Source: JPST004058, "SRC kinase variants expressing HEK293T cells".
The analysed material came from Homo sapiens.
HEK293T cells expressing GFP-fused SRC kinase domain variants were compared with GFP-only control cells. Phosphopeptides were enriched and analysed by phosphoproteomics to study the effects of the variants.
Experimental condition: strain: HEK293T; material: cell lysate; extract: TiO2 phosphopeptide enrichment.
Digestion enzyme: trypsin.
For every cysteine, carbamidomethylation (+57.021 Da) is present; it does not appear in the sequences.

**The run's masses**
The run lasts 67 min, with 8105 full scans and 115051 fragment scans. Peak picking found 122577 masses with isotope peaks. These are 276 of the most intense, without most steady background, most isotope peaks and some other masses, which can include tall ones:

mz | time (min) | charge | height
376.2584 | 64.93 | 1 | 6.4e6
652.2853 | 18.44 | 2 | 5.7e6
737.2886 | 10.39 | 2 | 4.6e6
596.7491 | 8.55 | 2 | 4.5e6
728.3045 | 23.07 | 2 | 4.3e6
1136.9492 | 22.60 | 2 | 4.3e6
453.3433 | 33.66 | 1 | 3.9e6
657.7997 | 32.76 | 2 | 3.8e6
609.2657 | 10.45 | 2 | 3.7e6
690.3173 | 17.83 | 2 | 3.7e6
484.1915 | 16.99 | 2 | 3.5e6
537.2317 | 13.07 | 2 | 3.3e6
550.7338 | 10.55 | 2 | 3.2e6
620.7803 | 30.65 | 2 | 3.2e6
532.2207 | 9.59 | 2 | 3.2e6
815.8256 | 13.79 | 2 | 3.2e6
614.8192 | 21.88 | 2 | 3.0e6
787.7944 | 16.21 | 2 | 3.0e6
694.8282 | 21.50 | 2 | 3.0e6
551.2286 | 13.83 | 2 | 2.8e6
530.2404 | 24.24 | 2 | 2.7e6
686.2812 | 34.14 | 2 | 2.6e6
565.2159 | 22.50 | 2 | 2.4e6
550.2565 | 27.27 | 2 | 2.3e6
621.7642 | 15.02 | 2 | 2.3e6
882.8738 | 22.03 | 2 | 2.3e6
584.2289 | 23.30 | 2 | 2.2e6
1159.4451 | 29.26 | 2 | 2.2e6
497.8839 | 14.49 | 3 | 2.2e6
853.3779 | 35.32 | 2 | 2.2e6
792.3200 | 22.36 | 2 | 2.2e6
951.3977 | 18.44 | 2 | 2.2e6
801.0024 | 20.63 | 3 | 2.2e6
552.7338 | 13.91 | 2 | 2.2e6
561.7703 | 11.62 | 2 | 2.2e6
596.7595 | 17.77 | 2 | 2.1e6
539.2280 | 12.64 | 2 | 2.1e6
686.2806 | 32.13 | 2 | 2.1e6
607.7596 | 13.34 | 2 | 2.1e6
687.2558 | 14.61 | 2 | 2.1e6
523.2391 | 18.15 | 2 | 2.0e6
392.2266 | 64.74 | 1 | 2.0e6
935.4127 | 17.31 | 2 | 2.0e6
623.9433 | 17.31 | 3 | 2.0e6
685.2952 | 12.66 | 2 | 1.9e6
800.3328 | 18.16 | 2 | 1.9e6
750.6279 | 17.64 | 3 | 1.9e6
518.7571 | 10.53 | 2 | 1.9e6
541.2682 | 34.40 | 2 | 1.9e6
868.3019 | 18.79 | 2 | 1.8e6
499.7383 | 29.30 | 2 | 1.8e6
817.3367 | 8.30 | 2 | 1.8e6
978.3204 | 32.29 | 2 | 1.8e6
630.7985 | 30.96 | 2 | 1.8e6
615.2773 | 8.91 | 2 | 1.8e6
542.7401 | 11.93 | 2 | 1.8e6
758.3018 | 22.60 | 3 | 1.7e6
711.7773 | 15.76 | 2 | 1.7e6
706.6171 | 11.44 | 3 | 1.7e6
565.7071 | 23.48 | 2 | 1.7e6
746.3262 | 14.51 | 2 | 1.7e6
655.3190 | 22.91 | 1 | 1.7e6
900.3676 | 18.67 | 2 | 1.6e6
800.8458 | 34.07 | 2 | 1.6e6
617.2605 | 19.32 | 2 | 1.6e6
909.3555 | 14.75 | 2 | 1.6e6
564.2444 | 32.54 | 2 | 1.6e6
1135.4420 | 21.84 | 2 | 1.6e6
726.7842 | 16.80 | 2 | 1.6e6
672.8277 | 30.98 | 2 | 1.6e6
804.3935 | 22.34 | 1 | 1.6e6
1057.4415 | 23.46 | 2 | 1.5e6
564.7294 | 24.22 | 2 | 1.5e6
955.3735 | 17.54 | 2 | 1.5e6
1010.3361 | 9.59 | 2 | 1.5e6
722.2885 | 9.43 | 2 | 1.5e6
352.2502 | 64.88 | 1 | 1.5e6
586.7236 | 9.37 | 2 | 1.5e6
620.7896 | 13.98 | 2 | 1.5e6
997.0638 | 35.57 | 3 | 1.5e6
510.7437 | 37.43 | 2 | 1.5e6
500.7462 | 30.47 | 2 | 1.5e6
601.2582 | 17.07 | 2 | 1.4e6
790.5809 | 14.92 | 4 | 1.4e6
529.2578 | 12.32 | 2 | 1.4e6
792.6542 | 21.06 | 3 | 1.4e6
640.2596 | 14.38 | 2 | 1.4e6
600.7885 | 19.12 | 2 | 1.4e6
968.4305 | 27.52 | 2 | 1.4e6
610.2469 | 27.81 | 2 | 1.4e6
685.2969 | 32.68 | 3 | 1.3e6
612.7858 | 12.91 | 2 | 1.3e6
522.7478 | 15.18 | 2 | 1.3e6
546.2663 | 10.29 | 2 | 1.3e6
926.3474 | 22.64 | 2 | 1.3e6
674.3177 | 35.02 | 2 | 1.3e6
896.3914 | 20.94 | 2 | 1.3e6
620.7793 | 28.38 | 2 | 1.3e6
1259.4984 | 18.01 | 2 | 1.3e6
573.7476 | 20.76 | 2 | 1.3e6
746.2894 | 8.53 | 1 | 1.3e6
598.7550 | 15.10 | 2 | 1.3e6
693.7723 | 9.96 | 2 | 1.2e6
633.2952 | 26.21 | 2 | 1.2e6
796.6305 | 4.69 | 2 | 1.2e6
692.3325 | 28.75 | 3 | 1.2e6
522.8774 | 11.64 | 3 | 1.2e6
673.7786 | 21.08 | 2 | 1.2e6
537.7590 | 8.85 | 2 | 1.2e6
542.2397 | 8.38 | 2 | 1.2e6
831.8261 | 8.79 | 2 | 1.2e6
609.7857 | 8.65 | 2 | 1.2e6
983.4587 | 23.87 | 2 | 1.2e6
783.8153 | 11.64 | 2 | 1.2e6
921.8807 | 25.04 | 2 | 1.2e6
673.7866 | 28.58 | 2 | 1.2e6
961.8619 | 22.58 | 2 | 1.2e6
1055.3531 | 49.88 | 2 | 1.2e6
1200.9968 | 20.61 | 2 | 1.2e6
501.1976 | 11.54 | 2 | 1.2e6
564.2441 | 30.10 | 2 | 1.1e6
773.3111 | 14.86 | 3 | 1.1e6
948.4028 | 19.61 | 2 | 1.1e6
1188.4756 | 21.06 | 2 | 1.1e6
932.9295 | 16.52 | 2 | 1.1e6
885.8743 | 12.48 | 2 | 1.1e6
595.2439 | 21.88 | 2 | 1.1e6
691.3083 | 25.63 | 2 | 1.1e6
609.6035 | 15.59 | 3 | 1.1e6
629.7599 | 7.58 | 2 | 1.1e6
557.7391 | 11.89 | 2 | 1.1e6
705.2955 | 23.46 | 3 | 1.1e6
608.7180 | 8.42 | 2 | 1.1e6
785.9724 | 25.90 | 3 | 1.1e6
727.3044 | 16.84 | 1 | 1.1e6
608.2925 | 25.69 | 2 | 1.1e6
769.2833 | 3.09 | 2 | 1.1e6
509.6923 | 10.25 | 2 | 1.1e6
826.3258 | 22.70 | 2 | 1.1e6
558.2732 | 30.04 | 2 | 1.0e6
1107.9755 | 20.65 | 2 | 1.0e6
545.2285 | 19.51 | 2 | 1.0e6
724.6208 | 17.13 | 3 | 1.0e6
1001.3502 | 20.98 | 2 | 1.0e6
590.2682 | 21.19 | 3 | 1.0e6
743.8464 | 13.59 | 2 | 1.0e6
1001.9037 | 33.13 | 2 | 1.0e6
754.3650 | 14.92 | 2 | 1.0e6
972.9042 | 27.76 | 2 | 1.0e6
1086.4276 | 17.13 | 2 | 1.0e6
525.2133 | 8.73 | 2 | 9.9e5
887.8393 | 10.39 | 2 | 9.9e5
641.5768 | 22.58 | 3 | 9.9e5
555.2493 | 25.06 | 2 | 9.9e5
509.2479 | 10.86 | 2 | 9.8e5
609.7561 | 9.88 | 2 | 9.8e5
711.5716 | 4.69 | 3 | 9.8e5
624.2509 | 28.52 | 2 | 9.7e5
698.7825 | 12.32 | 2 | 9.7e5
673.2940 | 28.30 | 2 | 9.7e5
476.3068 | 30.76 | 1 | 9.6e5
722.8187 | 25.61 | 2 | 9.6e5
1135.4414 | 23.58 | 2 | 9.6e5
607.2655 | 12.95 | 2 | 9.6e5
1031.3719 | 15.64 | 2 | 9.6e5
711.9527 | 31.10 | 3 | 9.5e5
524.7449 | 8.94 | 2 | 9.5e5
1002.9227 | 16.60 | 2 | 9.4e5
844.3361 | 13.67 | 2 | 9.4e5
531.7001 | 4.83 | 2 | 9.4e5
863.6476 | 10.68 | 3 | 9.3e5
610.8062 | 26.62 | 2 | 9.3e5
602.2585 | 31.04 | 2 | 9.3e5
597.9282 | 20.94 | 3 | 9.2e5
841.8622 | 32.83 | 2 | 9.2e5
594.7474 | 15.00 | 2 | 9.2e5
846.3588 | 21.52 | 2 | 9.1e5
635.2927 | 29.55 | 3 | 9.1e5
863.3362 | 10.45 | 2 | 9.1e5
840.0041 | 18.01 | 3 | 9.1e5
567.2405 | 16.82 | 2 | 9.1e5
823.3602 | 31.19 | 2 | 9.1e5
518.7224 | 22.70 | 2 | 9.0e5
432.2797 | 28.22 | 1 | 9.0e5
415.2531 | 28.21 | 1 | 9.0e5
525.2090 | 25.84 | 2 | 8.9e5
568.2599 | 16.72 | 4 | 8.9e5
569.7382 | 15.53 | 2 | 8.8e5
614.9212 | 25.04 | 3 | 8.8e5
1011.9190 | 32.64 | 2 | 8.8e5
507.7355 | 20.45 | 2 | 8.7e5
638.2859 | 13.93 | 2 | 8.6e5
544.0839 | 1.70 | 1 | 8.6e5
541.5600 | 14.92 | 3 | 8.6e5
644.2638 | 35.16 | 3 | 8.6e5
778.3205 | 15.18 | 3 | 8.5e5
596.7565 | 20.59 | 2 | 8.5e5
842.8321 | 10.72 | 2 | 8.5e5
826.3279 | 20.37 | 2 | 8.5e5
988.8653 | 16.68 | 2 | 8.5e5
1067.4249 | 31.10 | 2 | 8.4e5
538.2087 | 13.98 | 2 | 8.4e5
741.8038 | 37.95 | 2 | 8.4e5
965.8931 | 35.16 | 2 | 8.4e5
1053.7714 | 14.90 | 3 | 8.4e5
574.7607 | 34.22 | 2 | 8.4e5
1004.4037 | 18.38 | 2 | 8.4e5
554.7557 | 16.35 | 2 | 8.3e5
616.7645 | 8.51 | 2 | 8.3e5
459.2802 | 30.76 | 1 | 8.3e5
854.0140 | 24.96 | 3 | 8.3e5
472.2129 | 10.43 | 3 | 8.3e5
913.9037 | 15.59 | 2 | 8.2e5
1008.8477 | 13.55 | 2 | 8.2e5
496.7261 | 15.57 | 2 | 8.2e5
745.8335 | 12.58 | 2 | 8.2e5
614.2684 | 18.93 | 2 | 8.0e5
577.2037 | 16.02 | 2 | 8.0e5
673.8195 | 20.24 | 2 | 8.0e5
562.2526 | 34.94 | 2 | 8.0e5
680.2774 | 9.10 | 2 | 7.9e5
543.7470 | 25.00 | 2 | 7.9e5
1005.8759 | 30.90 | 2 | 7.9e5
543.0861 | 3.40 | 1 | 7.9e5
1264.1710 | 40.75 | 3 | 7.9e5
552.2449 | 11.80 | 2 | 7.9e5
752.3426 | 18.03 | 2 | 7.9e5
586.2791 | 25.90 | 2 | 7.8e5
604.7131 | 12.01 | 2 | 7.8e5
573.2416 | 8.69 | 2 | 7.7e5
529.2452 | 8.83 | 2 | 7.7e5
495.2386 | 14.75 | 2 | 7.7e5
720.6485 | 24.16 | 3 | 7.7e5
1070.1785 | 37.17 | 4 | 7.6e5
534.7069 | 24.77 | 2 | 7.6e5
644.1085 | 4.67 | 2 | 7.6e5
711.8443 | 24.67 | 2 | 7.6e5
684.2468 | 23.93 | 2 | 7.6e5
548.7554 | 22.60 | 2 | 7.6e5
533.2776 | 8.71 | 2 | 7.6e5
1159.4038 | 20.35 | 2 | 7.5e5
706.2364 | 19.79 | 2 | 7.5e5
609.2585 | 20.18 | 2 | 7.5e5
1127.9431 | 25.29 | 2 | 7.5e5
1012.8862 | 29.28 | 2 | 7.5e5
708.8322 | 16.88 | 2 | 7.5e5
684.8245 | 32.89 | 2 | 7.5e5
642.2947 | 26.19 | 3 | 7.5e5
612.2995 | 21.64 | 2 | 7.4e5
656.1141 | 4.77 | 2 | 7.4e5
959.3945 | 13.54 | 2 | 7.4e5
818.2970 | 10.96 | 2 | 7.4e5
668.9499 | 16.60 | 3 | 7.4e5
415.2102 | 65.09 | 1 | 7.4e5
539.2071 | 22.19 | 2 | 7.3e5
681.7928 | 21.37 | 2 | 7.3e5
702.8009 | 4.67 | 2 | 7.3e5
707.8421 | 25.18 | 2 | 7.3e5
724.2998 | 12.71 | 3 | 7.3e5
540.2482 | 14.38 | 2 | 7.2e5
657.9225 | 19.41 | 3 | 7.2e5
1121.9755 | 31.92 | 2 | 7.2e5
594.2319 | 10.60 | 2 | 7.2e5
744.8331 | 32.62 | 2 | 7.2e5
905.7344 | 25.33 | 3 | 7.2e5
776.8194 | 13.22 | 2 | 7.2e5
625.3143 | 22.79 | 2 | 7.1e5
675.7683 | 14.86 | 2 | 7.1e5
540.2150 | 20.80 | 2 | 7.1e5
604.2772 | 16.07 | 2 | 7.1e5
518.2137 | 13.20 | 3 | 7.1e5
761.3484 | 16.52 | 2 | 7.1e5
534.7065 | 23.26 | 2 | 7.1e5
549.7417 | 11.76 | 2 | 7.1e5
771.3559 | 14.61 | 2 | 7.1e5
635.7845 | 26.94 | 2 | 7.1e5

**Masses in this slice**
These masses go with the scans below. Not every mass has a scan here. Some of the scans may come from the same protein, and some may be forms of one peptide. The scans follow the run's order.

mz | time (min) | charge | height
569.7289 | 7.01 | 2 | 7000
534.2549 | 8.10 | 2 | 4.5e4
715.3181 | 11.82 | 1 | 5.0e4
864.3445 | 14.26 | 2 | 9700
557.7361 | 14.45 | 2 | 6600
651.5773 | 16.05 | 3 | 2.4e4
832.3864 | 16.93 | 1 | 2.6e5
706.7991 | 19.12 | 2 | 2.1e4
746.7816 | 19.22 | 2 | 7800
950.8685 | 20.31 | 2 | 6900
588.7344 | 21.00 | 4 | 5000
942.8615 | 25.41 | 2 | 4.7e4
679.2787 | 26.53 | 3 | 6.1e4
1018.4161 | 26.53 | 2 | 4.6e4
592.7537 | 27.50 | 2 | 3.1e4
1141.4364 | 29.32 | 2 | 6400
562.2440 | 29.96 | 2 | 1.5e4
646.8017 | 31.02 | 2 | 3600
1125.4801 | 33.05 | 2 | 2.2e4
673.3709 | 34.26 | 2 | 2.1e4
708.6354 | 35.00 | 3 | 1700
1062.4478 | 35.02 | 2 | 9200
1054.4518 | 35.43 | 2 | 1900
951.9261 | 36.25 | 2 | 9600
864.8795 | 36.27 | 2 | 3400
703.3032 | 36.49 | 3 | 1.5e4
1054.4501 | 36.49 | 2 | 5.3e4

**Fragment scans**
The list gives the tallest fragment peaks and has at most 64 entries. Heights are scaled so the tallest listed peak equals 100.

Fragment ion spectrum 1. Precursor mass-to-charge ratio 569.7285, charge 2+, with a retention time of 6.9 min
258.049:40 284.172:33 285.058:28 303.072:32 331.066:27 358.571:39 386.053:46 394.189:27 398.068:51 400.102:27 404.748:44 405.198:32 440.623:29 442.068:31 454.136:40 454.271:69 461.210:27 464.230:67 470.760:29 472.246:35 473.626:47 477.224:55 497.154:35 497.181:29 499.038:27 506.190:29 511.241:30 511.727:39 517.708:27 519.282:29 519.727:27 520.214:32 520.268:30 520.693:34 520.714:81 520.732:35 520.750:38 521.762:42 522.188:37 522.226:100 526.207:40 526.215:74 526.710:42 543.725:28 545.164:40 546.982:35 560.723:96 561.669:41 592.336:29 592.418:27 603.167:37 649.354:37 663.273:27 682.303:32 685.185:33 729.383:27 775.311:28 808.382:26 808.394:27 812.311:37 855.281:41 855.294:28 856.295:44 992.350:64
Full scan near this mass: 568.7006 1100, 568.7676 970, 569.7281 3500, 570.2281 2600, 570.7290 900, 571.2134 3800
Possible peptides: {"SY[+79.9663]CGHGIHK": 0.99}
Source protein: Methionine aminopeptidase 1 (METAP1, P53582)
Fragment matches:
284.172	y2
303.072	a2
331.066	b2
454.271	y4
517.708	y8-NH3 2+
520.732	parent-H3PO4 2+
526.215	y8 2+
560.723	parent-H2O 2+
685.185	b5
808.394	y7
855.281	b7
992.350	b8

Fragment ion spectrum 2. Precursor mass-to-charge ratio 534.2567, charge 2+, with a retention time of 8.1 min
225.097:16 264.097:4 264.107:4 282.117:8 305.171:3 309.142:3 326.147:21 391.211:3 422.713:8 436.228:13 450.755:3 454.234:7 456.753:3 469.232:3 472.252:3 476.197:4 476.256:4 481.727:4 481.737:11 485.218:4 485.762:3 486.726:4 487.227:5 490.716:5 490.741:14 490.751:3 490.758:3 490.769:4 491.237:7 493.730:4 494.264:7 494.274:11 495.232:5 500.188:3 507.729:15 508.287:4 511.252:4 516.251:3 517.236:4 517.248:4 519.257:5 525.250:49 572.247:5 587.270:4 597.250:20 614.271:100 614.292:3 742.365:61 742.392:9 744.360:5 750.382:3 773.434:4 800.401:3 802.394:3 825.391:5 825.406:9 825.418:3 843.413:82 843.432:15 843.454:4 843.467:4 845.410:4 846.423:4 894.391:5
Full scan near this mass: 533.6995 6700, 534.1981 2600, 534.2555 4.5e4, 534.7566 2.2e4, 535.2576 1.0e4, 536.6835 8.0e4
Possible peptides: {"SHTKPY[+79.9663]VR": 0.98}
Source protein: Large ribosomal subunit protein eL18 (RPL18, Q07020)
Fragment matches:
225.097	b2
326.147	b3
436.228	b4-H2O
481.737	y7-H2O 2+
490.741	y7 2+
500.188	y3-NH3
525.250	parent-H2O 2+
597.250	y4-NH3
614.271	y4
742.365	y5
825.406	y6-H2O
843.413	y6

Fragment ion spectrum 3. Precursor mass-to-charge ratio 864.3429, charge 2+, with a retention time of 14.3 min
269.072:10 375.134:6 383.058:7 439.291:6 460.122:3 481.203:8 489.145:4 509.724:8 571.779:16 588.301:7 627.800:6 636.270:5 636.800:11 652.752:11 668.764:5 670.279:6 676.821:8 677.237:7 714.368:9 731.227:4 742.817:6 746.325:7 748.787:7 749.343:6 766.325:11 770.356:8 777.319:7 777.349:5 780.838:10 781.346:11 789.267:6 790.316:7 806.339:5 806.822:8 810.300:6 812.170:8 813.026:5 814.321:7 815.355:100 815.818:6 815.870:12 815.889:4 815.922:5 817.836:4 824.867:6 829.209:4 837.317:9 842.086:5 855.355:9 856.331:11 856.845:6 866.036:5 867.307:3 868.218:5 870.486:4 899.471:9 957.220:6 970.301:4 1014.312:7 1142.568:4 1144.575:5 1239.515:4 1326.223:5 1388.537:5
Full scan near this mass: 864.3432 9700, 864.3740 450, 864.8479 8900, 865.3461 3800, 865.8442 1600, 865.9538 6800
Possible peptides: {"S[+79.9663]CEENEGKPQNMPK": 0.90}
Source protein: Transcription elongation factor A protein-like 8 (TCEAL8, Q8IYN2)
Fragment matches:
571.779	y10 2+
627.800	y11-NH3 2+
677.237	b11 2+
714.368	y6
731.227	b6-H3PO4
780.838	y13 2+
781.346	y13 2+ iso1
812.170	b6-NH3
815.355	parent-H3PO4 2+
829.209	b6
868.218	b7-H2O
899.471	y8
1014.312	b8
1142.568	y10

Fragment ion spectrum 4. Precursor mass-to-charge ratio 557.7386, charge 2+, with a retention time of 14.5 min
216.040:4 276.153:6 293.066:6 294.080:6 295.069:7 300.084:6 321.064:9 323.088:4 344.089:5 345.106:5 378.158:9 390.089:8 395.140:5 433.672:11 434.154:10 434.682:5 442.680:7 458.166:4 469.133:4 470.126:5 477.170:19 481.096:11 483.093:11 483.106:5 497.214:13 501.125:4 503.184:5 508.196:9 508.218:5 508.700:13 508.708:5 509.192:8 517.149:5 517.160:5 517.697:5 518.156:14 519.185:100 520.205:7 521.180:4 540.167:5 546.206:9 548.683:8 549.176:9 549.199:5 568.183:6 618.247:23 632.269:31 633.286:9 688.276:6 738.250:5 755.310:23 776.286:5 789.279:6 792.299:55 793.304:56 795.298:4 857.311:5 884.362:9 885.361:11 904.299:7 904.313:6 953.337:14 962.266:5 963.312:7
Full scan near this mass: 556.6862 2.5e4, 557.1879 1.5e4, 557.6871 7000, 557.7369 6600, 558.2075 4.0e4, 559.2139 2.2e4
Possible peptides: {"VMEHVY[+79.9663]EK": 0.99}
Source protein: WD repeat-containing protein 48 (WDR48, Q8TAF3)
Fragment matches:
216.040	Y(ph) immonium
276.153	y2
378.158	y5 2+
433.672	y6-H2O 2+
442.680	y6 2+
497.214	b4
508.196	y7 2+
519.185	y3
618.247	y4
755.310	y5
884.362	y6

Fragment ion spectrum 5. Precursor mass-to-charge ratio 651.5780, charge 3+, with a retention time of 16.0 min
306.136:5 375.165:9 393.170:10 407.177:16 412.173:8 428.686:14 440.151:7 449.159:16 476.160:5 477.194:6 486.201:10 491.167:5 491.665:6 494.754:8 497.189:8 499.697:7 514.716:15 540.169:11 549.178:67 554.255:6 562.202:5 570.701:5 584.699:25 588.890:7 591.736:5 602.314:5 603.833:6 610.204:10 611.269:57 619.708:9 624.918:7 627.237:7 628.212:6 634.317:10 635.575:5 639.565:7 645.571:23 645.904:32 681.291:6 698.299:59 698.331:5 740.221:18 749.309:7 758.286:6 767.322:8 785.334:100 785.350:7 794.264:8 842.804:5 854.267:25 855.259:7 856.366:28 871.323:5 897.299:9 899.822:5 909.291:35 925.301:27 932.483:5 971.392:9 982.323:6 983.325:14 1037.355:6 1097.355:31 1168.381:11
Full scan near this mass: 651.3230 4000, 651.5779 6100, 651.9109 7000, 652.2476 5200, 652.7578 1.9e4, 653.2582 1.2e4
Possible peptides: {"GMGGHGY[+79.9663]GGAGDASSGFHGGH": 0.99}
Source protein: Heterogeneous nuclear ribonucleoprotein H3 (HNRNPH3, P31942)
Fragment matches:
306.136	y6 2+
393.170	y8 2+
407.177	y4
428.686	y9 2+
477.194	y10-H2O 2+
486.201	y10 2+
491.665	b11 2+
497.189	b6
514.716	y11 2+
540.169	b12-H2O 2+
549.178	b12 2+
554.255	y5
584.699	b13 2+
588.890	y19 3+
611.269	y6
628.212	b14 2+
645.571	parent-H2O 3+
645.904	parent-NH3 3+
698.299	y7
740.221	b7
767.322	y8-H2O
785.334	y8
854.267	b9
856.366	y9
925.301	b10
971.392	y10
982.323	b11
1097.355	b12
1168.381	b13

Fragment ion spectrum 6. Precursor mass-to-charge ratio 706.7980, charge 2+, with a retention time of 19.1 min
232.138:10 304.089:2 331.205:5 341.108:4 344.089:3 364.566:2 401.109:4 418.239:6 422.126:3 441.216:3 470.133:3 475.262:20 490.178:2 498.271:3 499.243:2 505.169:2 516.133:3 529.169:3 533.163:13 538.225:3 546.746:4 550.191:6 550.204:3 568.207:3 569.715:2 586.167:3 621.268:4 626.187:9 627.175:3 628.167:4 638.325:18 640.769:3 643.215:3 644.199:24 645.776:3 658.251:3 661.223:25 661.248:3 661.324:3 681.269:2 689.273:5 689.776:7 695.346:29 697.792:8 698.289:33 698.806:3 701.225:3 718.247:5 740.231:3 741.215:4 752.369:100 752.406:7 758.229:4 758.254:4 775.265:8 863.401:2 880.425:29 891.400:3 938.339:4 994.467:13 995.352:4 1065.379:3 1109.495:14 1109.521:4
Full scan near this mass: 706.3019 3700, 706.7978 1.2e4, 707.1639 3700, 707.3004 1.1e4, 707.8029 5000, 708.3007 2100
Possible peptides: {"DGMDNQGGYGSVGR": 0.99}
Source protein: Heterogeneous nuclear ribonucleoprotein H3 (HNRNPH3, P31942)
Fragment matches:
232.138	y2
331.205	y3
401.109	b4-H2O
418.239	y4
475.262	y5
505.169	a5
516.133	b5-NH3
533.163	b5
638.325	y6
640.769	y13-NH3 2+
643.215	b6-H2O
644.199	b6-NH3
661.223	b6
695.346	y7
697.792	parent-H2O 2+
698.289	parent-NH3 2+
701.225	b7-NH3
718.247	b7
752.369	y8
775.265	b8
863.401	y9-NH3
880.425	y9
994.467	y10
995.352	b10
1109.495	y11

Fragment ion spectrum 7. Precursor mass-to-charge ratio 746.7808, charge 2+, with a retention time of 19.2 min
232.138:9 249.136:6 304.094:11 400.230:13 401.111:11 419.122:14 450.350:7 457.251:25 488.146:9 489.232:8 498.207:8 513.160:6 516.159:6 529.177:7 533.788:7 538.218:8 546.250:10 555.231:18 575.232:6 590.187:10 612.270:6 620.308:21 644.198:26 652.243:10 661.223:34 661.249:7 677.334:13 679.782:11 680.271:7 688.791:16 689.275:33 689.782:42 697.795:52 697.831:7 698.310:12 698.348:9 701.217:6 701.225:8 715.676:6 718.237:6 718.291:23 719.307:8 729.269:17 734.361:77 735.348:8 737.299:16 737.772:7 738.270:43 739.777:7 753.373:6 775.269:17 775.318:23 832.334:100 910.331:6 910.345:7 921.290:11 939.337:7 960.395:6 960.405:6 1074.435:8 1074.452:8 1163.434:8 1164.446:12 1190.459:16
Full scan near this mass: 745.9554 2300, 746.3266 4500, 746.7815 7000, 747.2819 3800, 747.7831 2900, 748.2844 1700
Compared with scan 6, the neutral mass is about 79.97 Da heavier. Recurring here: that scan's b6, b7, b8 and y2. Moved by the same mass: scan 6's y4 to 498.207, y5 to 555.231, y6 to 718.291, y7 to 775.318, y8 to 832.334.
Possible peptides: {"DGMDNQGGYGS[+79.9663]VGR": 0.99}
Source protein: Heterogeneous nuclear ribonucleoprotein H3 (HNRNPH3, P31942)
Fragment matches:
232.138	y2
304.094	b3
400.230	y4-H3PO4
401.111	b4-H2O
419.122	b4
457.251	y5-H3PO4
498.207	y4
546.250	y11-H3PO4 2+
555.231	y5
620.308	y6-H3PO4
644.198	b6-NH3
652.243	y12-NH3 2+
661.223	b6
677.334	y7-H3PO4
680.271	y13-H2O 2+
689.275	y13 2+
689.782	y13 2+ iso1
697.795	parent-H3PO4 2+
701.217	b7-NH3
718.237	b7
718.291	y6
734.361	y8-H3PO4
737.772	parent-H2O 2+
738.270	parent-NH3 2+
775.269	b8
775.318	y7
832.334	y8
921.290	b9-NH3
960.395	y9
1074.435	y10
1163.434	b12-H3PO4

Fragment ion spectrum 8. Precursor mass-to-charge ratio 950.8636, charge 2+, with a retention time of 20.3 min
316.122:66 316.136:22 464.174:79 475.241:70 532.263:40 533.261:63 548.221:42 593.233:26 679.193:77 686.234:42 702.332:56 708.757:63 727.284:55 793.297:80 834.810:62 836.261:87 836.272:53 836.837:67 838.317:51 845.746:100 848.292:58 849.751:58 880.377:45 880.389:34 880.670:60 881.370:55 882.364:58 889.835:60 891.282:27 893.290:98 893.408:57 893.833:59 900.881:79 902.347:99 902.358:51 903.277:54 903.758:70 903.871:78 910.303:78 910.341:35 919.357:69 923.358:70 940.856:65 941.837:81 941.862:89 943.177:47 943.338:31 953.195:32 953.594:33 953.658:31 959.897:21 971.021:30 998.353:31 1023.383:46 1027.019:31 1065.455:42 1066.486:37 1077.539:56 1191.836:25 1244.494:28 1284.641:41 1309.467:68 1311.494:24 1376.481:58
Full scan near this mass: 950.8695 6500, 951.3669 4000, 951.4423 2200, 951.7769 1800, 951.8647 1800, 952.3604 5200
Possible peptides: {"GGGGSGGYY[+79.9663]GQGGM[+15.9949]SGGGWR": 0.90}
Source protein: Heterogeneous nuclear ribonucleoprotein H3 (HNRNPH3, P31942)
Fragment matches:
316.122	b5
475.241	y4
532.263	y5
593.233	b8
702.332	y7-CH4SO
793.297	y15 2+
836.261	b9
880.377	y9
893.290	b10
893.833	y18 2+
941.862	parent-H2O 2+
1065.455	y11

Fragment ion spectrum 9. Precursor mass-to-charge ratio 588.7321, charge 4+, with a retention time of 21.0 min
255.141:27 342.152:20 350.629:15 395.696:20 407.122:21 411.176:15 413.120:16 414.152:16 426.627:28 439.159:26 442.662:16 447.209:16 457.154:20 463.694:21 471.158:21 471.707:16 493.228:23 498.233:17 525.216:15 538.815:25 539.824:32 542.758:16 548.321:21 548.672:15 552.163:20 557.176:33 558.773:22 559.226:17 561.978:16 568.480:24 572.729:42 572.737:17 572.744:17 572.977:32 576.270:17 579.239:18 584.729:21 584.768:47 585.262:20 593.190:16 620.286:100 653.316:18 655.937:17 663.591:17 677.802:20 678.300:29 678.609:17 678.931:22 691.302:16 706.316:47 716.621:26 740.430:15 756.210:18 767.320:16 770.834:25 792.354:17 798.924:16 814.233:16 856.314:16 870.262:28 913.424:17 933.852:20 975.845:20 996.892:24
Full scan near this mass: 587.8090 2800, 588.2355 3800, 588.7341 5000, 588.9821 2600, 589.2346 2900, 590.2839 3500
Possible peptides: {"GM[+15.9949]GGHGY[+79.9663]GGAGDASSGFHGGHFVH": 0.98}
Source protein: Heterogeneous nuclear ribonucleoprotein H3 (HNRNPH3, P31942)
Fragment matches:
255.141	y2
395.696	y7 2+
407.122	b8 2+
426.627	b9-H2O 2+
471.158	b10 2+
557.176	b12 2+
572.729	parent-CH4SO 4+
572.977	parent-CH4SO 4+ iso1
584.768	y11 2+
620.286	y12 2+
653.316	y6
677.802	y13 2+
678.300	y13 2+ iso1
678.609	y20 3+
706.316	y14 2+
716.621	y22 3+
756.210	b7
870.262	b9
975.845	b21 2+

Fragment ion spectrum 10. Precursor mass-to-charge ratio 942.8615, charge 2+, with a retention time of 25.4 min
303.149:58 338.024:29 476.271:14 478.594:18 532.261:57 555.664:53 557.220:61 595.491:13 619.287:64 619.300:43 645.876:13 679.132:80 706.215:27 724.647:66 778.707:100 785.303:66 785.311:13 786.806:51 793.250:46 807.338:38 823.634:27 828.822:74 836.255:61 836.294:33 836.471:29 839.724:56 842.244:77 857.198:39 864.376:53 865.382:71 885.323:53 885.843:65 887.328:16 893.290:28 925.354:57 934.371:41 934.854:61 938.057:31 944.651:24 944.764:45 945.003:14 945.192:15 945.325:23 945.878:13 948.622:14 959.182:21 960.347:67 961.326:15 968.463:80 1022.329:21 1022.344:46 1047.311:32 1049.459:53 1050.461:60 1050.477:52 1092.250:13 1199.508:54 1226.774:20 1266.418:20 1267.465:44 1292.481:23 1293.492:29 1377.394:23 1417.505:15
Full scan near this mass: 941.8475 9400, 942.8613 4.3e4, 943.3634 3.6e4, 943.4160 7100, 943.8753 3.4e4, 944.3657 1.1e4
Compared with scan 8, this peptide measures about 16.00 Da lighter. Shared peaks include that scan's b9, b10 and y5. Moved by the same mass, divided by the ion's charge: that scan's y9 to 864.376, y11 to 1049.459, y15 2+ to 785.303, y18 2+ to 885.843.
Possible peptides: {"GGGGSGGYY[+79.9663]GQGGMSGGGWR": 0.90}
Source protein: Heterogeneous nuclear ribonucleoprotein H3 (HNRNPH3, P31942)
Fragment matches:
532.261	y5
619.300	y6
785.303	y15 2+
828.822	y16 2+
836.255	b9
864.376	y9
885.843	y18 2+
893.290	b10
1049.459	y11
1050.461	y11 iso1
1266.418	b14
1292.481	y12
1293.492	y12 iso1

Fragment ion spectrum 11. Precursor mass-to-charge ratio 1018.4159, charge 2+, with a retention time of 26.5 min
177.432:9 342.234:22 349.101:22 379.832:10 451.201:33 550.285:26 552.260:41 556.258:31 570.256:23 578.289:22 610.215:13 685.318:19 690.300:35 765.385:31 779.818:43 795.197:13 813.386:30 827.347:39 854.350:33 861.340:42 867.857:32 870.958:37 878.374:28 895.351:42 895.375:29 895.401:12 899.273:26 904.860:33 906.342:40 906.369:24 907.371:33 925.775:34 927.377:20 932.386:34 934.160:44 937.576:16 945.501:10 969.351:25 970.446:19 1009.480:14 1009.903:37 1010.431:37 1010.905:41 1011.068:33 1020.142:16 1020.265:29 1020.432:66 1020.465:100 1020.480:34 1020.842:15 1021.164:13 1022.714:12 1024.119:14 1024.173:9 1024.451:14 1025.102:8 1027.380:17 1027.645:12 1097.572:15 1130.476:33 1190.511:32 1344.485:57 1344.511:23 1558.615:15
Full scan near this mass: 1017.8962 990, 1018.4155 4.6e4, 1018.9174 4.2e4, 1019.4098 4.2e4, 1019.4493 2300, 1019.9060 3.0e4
Possible peptides: {"LDSYVNADHDLY[+79.9663]CNTR": 0.90}
Source protein: Gem-associated protein 8 (GEMIN8, Q9NWZ8)
Fragment matches:
550.285	a5
578.289	b5
878.374	b8
895.351	y14-H2O 2+
906.342	y6
1009.903	parent-NH3 2+
1130.476	b10
1344.511	y10

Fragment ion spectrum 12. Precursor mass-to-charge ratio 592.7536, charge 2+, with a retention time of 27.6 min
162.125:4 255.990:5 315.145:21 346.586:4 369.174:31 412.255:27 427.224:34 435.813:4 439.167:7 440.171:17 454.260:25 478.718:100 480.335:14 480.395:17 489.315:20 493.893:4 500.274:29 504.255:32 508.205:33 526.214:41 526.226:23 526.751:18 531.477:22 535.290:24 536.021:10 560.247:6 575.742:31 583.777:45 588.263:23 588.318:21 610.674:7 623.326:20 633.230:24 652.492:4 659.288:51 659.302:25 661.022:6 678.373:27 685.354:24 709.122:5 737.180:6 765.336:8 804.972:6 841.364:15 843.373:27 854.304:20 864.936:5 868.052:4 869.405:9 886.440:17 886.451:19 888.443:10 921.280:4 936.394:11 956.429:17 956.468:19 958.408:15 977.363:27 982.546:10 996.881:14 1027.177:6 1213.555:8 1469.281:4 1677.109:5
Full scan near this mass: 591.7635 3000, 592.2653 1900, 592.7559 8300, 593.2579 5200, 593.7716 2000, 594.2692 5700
Possible peptides: none found

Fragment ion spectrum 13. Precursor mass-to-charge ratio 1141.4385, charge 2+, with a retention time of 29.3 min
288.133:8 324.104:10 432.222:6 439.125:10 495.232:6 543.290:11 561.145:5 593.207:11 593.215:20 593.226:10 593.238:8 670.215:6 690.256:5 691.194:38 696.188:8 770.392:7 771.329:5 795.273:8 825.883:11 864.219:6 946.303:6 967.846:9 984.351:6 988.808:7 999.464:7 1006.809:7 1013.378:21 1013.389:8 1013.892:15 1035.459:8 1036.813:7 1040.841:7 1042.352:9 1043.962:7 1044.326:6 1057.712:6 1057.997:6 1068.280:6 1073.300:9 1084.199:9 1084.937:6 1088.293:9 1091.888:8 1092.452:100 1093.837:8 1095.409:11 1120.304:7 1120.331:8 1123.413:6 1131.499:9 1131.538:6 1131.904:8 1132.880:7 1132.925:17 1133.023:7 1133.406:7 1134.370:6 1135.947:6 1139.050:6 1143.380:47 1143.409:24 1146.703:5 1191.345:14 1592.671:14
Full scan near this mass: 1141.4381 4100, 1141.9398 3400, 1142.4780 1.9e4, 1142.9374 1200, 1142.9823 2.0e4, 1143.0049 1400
Possible peptides: {"S[+79.9663]RDAT[+79.9663]PPVS[+79.9663]PINMEDQER": 0.45}
Source protein: Transcription factor JunB (JUNB, P17275), if the peptide is right
Fragment matches:
324.104	b2
432.222	y3
439.125	b3
593.207	b5-H3PO4
690.256	b6-H3PO4
691.194	b5
795.273	b13-NH3 2+
984.351	b8
1092.452	parent-H3PO4 2+
1131.499	y9
1132.925	parent-NH3 2+

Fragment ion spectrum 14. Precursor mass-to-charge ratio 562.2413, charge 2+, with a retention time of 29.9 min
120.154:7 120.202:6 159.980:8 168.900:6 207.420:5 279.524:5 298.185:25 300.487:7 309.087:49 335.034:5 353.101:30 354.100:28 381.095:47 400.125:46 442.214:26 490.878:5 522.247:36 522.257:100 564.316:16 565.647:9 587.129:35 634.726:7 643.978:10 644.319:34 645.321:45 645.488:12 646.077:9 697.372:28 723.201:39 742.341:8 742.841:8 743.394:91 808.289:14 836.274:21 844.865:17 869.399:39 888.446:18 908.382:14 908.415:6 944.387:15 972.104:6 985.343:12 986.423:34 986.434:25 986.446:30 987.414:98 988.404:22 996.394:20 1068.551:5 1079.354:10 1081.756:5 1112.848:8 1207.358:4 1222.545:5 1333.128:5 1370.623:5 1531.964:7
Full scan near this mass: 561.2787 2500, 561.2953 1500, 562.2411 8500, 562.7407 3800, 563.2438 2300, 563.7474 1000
Possible peptides: {"HY[+79.9663]VY[+79.9663]IIR": 0.99}
Source protein: SH3 and PX domain-containing protein 2B (SH3PXD2B, A1X283)
Fragment matches:
353.101	a2
381.095	b2
644.319	y4
723.201	b4
743.394	y5
808.289	a5
836.274	b5
986.423	y6

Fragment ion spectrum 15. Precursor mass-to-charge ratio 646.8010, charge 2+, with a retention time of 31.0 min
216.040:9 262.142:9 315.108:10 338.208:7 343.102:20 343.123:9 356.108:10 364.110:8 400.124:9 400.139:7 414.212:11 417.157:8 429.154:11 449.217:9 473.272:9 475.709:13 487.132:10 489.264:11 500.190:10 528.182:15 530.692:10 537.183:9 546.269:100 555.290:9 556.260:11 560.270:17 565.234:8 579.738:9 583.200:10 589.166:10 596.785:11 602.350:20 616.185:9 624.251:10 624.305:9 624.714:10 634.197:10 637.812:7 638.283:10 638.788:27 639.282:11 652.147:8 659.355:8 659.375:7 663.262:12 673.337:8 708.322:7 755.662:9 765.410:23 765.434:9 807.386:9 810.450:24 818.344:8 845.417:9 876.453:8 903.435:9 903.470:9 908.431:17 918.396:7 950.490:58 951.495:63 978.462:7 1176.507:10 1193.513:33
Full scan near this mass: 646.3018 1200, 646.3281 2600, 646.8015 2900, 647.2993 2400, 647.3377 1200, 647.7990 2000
Possible peptides: {"VY[+79.9663]GQYLNLDK": 0.99}
Source protein: Serine/threonine-protein phosphatase 2A regulatory subunit B'' subunit gamma (PPP2R3C, Q969Q6)
Fragment matches:
216.040	Y(ph) immonium
262.142	y2
315.108	a2
343.102	b2
400.124	b3
489.264	y4
500.190	a4
528.182	b4
602.350	y5
638.283	parent-NH3 2+
765.410	y6
876.453	y7-NH3
950.490	y8
951.495	y8 iso1
1176.507	y9-NH3
1193.513	y9

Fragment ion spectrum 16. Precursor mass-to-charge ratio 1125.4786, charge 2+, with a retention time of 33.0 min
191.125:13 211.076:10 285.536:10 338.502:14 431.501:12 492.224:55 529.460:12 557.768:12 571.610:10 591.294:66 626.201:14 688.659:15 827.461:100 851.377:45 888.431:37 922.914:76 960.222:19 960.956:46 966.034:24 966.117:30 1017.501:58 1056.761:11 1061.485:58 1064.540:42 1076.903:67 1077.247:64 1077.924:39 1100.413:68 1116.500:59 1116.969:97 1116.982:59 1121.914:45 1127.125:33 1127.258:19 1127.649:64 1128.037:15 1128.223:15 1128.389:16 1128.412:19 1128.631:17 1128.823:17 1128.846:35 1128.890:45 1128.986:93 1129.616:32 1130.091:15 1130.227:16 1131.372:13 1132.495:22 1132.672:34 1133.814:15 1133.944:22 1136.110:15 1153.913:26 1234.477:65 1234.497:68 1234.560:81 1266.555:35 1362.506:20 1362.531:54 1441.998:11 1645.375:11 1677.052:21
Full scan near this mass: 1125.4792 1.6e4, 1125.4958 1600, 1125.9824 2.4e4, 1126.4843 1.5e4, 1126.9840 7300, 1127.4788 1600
Possible peptides: {"LLDRFDY[+79.9663]DDEPEAVEESK": 0.60}
Source protein: SR-related and CTD-associated factor 4 (SCAF4, O95104), if the peptide is right
Fragment matches:
492.224	y4
591.294	y5
888.431	y8
1116.969	parent-NH3 2+
1132.495	y10
1362.531	b10

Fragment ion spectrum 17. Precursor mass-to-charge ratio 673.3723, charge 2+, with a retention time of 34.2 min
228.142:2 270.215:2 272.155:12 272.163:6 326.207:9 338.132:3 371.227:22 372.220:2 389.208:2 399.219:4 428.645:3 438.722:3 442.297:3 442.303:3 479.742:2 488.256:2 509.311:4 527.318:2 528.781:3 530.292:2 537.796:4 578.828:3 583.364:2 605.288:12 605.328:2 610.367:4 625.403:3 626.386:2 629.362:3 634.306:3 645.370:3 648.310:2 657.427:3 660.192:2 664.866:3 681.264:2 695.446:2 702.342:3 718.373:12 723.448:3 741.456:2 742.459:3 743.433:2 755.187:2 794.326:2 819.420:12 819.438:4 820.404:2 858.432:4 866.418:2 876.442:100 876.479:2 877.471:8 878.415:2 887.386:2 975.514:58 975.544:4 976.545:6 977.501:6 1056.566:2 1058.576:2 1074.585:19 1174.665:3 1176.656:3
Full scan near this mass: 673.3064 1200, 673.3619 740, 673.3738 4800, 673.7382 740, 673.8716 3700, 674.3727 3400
Possible peptides: {"TAVVVGTITDDVR": 0.99}
Source protein: Large ribosomal subunit protein eL18 (RPL18, Q07020)
Fragment matches:
272.163	b3
371.227	b4
389.208	y3
438.722	y8 2+
479.742	y9-NH3 2+
488.256	y9 2+
509.311	b6-H2O
527.318	b6
528.781	y10-H2O 2+
537.796	y10 2+
605.288	y5
610.367	b7-H2O
664.866	parent-NH3 2+
718.373	y6
723.448	b8-H2O
741.456	b8
819.420	y7
858.432	y8-H2O
876.442	y8
975.514	y9
1056.566	y10-H2O
1074.585	y10

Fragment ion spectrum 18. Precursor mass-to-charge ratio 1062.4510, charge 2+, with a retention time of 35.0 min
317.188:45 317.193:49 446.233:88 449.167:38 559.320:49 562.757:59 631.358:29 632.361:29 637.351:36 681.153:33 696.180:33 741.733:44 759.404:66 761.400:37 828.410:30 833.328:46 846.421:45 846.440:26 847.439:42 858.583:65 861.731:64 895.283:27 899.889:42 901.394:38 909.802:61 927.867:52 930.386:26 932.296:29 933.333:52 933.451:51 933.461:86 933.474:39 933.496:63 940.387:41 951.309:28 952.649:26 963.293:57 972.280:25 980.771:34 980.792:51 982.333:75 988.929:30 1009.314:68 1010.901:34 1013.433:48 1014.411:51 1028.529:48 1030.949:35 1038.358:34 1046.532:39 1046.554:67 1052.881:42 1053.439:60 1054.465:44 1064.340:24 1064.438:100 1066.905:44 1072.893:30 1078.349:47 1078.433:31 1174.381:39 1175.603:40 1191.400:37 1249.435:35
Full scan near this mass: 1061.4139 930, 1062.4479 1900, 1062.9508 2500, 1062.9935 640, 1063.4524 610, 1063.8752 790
Possible peptides: {"M[+15.9949]VSDEY[+79.9663]EQLSSEALEAAR": 0.65, "M[+15.9949]VS[+79.9663]DEYEQLSSEALEAAR": 0.30}
Source protein: Large ribosomal subunit protein uL16 (RPL10, P27635) (or a close relative)
Fragment matches for the first candidate:
317.193	y3
446.233	y4
449.167	b4
559.320	y5
759.404	y7
828.410	y8-H2O
846.440	y8
930.386	y16-H2O 2+
933.461	y9
988.929	y17 2+
1028.529	y10-H2O
1046.554	y10
1053.439	parent-H2O 2+
1078.349	b8
1174.381	b9-NH3

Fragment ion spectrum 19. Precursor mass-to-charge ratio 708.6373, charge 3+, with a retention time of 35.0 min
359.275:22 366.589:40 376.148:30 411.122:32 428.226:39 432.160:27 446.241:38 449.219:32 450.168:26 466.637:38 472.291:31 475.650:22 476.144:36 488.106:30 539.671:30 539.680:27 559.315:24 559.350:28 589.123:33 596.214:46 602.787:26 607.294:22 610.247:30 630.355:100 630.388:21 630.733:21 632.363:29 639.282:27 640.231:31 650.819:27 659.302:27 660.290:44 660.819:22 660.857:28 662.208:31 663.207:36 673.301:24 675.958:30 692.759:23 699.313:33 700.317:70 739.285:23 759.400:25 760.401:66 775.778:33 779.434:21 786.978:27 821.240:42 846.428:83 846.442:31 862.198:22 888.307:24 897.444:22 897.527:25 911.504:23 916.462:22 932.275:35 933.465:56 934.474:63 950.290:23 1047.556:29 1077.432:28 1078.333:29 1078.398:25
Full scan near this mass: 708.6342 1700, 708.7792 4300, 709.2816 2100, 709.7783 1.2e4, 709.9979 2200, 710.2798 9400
Possible peptides: {"M[+15.9949]VSDEY[+79.9663]EQLSSEALEAAR": 0.99}
Source protein: Large ribosomal subunit protein uL16 (RPL10, P27635) (or a close relative)
Fragment matches:
428.226	y4-H2O
446.241	y4
488.106	int(DEY[+79.9663])
559.315	y5
630.355	y6
759.400	y7
821.240	b6
846.428	y8
932.275	b7-H2O
933.465	y9
934.474	y9 iso1
950.290	b7
1078.333	b8

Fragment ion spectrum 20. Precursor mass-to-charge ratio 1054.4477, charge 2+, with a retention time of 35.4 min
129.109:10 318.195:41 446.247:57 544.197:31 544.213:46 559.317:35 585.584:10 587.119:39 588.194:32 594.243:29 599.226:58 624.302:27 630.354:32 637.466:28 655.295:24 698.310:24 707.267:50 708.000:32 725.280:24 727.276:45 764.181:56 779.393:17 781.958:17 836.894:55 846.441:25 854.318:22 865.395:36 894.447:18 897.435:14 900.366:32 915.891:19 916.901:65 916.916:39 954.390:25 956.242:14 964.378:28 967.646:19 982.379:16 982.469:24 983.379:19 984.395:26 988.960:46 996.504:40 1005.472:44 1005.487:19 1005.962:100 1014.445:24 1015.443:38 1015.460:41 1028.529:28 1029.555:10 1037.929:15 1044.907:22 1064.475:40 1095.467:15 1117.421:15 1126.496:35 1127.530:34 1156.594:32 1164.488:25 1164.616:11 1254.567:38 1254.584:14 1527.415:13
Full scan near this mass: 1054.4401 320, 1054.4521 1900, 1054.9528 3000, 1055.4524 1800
Possible peptides: {"MVSDEYEQLS[+79.9663]SEALEAAR": 0.55, "MVSDEYEQLSS[+79.9663]EALEAAR": 0.35}
Source protein: Large ribosomal subunit protein uL16 (RPL10, P27635) (or a close relative)
Fragment matches for the first candidate:
559.317	y5
630.354	y6
707.267	b6-H2O
725.280	b6
854.318	b7
964.378	b8-H2O
982.379	b8
1028.529	y10-H3PO4
1095.467	b9
1156.594	y11-H3PO4
1164.488	b10-H3PO4
1254.567	y11

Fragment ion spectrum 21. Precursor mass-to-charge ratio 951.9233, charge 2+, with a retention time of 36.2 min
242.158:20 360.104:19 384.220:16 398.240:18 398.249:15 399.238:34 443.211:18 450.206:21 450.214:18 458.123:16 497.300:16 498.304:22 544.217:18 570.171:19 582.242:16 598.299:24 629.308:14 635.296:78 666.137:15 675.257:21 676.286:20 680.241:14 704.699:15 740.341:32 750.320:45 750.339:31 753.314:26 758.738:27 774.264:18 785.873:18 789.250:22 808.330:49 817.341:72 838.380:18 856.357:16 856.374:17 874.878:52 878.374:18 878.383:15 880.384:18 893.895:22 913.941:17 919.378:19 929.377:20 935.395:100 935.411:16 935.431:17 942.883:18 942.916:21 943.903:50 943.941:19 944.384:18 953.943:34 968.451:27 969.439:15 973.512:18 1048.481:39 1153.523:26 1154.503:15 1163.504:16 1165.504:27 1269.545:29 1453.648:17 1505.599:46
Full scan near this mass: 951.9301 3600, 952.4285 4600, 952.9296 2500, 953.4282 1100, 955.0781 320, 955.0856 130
Possible peptides: {"GVIQVY[+79.9663]DLGQDGQGMSR": 0.99}
Source protein: Nuclear pore complex protein Nup155 (NUP155, O75694)
Fragment matches:
398.240	b4
450.214	y4
497.300	b5
635.296	y6
740.341	b6
750.320	y7
753.314	y13 2+
808.330	y14-H2O 2+
817.341	y14 2+
878.374	y8
935.395	y9
942.916	parent-H2O 2+
968.451	b8
1048.481	y10
1153.523	b10
1163.504	y11
1453.648	b13
1505.599	y13

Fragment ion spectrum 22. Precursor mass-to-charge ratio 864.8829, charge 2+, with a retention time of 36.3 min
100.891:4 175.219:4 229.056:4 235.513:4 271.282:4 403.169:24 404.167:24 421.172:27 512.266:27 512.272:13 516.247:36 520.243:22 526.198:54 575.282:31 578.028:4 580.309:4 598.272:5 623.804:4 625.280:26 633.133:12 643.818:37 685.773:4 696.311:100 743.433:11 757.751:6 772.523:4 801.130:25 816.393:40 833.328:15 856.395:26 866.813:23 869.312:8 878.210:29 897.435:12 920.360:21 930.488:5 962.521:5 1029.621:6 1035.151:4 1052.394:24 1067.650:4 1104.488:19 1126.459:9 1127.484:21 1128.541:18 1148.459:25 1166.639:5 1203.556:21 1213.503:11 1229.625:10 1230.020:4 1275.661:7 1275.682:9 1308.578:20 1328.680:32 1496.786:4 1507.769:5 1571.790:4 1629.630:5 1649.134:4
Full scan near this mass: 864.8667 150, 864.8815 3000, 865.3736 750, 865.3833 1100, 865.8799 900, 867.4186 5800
Possible peptides: {"CELLSDDSLAVSS[+79.9663]PR": 0.85, "CELLSDDSLAVS[+79.9663]SPR": 0.10}
Source protein: Acylamino-acid-releasing enzyme (APEH, P13798)
Fragment matches for the first candidate:
403.169	b3
516.247	b4
526.198	y4
625.280	y5
696.311	y6
833.328	b7
920.360	b8
1104.488	b10
1126.459	y10
1203.556	b11
1213.503	y11
1308.578	y12-H2O

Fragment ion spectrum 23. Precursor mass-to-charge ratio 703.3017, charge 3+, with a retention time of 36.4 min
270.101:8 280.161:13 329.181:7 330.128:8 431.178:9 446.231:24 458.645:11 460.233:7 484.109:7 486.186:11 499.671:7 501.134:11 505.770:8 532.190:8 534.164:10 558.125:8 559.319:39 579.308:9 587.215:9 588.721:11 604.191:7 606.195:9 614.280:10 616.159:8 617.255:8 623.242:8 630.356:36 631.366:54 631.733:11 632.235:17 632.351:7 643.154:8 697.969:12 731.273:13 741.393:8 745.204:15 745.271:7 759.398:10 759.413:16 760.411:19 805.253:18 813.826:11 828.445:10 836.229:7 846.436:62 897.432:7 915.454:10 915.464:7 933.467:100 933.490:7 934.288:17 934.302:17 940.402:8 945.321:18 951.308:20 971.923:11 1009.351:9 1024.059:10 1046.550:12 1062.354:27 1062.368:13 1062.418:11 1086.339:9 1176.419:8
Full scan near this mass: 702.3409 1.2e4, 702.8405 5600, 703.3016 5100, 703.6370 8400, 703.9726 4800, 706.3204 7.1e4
Against scan 19, the neutral mass is about 16.01 Da lighter. The peaks in common include scan 19's y4, y5, y6, y7, y8 and y9. Shifted by that mass: that scan's b7 to 934.288.
Possible peptides: {"MVSDEY[+79.9663]EQLSSEALEAAR": 0.95}
Source protein: Large ribosomal subunit protein uL16 (RPL10, P27635) (or a close relative)
Fragment matches:
280.161	y5 2+
329.181	int(QLS)
431.178	int(VSDE)
446.231	y4
559.319	y5
630.356	y6
741.393	y7-H2O
759.398	y7
805.253	b6
846.436	y8
915.454	y9-H2O
933.467	y9
934.288	b7
1046.550	y10
1062.354	b8

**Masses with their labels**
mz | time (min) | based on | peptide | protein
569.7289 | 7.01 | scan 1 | SY[+79.9663]CGHGIHK | METAP1
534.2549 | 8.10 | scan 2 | SHTKPY[+79.9663]VR | RPL18
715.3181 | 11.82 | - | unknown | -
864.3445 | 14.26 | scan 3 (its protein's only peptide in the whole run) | S[+79.9663]CEENEGKPQNMPK | TCEAL8 (rests on one peptide)
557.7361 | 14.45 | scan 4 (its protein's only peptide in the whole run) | VMEHVY[+79.9663]EK | WDR48 (rests on one peptide)
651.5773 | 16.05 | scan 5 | GMGGHGY[+79.9663]GGAGDASSGFHGGH | HNRNPH3
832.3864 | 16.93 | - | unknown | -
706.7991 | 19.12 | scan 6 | DGMDNQGGYGSVGR | HNRNPH3
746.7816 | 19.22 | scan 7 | DGMDNQGGYGS[+79.9663]VGR | HNRNPH3
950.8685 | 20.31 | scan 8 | GGGGSGGYY[+79.9663]GQGGM[+15.9949]SGGGWR | HNRNPH3
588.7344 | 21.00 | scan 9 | GM[+15.9949]GGHGY[+79.9663]GGAGDASSGFHGGHFVH | HNRNPH3
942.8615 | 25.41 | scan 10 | GGGGSGGYY[+79.9663]GQGGMSGGGWR | HNRNPH3
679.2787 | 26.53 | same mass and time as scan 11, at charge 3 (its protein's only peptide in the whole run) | LDSYVNADHDLY[+79.9663]CNTR | GEMIN8 (rests on one peptide)
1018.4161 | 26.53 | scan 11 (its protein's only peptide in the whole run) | LDSYVNADHDLY[+79.9663]CNTR | GEMIN8 (rests on one peptide)
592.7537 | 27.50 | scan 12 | unknown | -
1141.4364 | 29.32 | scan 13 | S[+79.9663]RDAT[+79.9663]PPVS[+79.9663]PINMEDQER (only a guess) | JUNB, if the peptide is right
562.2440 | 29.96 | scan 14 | HY[+79.9663]VY[+79.9663]IIR | SH3PXD2B
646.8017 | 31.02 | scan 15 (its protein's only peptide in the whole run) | VY[+79.9663]GQYLNLDK | PPP2R3C (rests on one peptide)
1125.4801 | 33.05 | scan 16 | LLDRFDY[+79.9663]DDEPEAVEESK (uncertain) | SCAF4, if the peptide is right
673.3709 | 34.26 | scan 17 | TAVVVGTITDDVR | RPL18
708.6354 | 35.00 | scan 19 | M[+15.9949]VSDEY[+79.9663]EQLSSEALEAAR | RPL10 (or a close relative)
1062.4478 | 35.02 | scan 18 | M[+15.9949]VSDEY[+79.9663]EQLSSEALEAAR (site uncertain) | RPL10 (or a close relative)
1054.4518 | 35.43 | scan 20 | MVSDEYEQLS[+79.9663]SEALEAAR (site uncertain) | RPL10 (or a close relative)
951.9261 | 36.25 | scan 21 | GVIQVY[+79.9663]DLGQDGQGMSR | NUP155
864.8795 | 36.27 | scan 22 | CELLSDDSLAVSS[+79.9663]PR (site uncertain) | APEH
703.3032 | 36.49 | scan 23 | MVSDEY[+79.9663]EQLSSEALEAAR | RPL10 (or a close relative)
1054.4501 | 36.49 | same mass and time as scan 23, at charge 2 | MVSDEY[+79.9663]EQLSSEALEAAR | RPL10 (or a close relative)

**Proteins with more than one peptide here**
- Scans 2 and 17: 2 peptides of Large ribosomal subunit protein eL18 (RPL18, Q07020). These scans cover residues 79-91 and 161-168 of its 188 residues.
- Scans 5, 6, 7, 8, 9 and 10: 4 peptides of Heterogeneous nuclear ribonucleoprotein H3 (HNRNPH3, P31942). These scans cover residues 175-198, 288-301 and 324-343 of its 346 residues.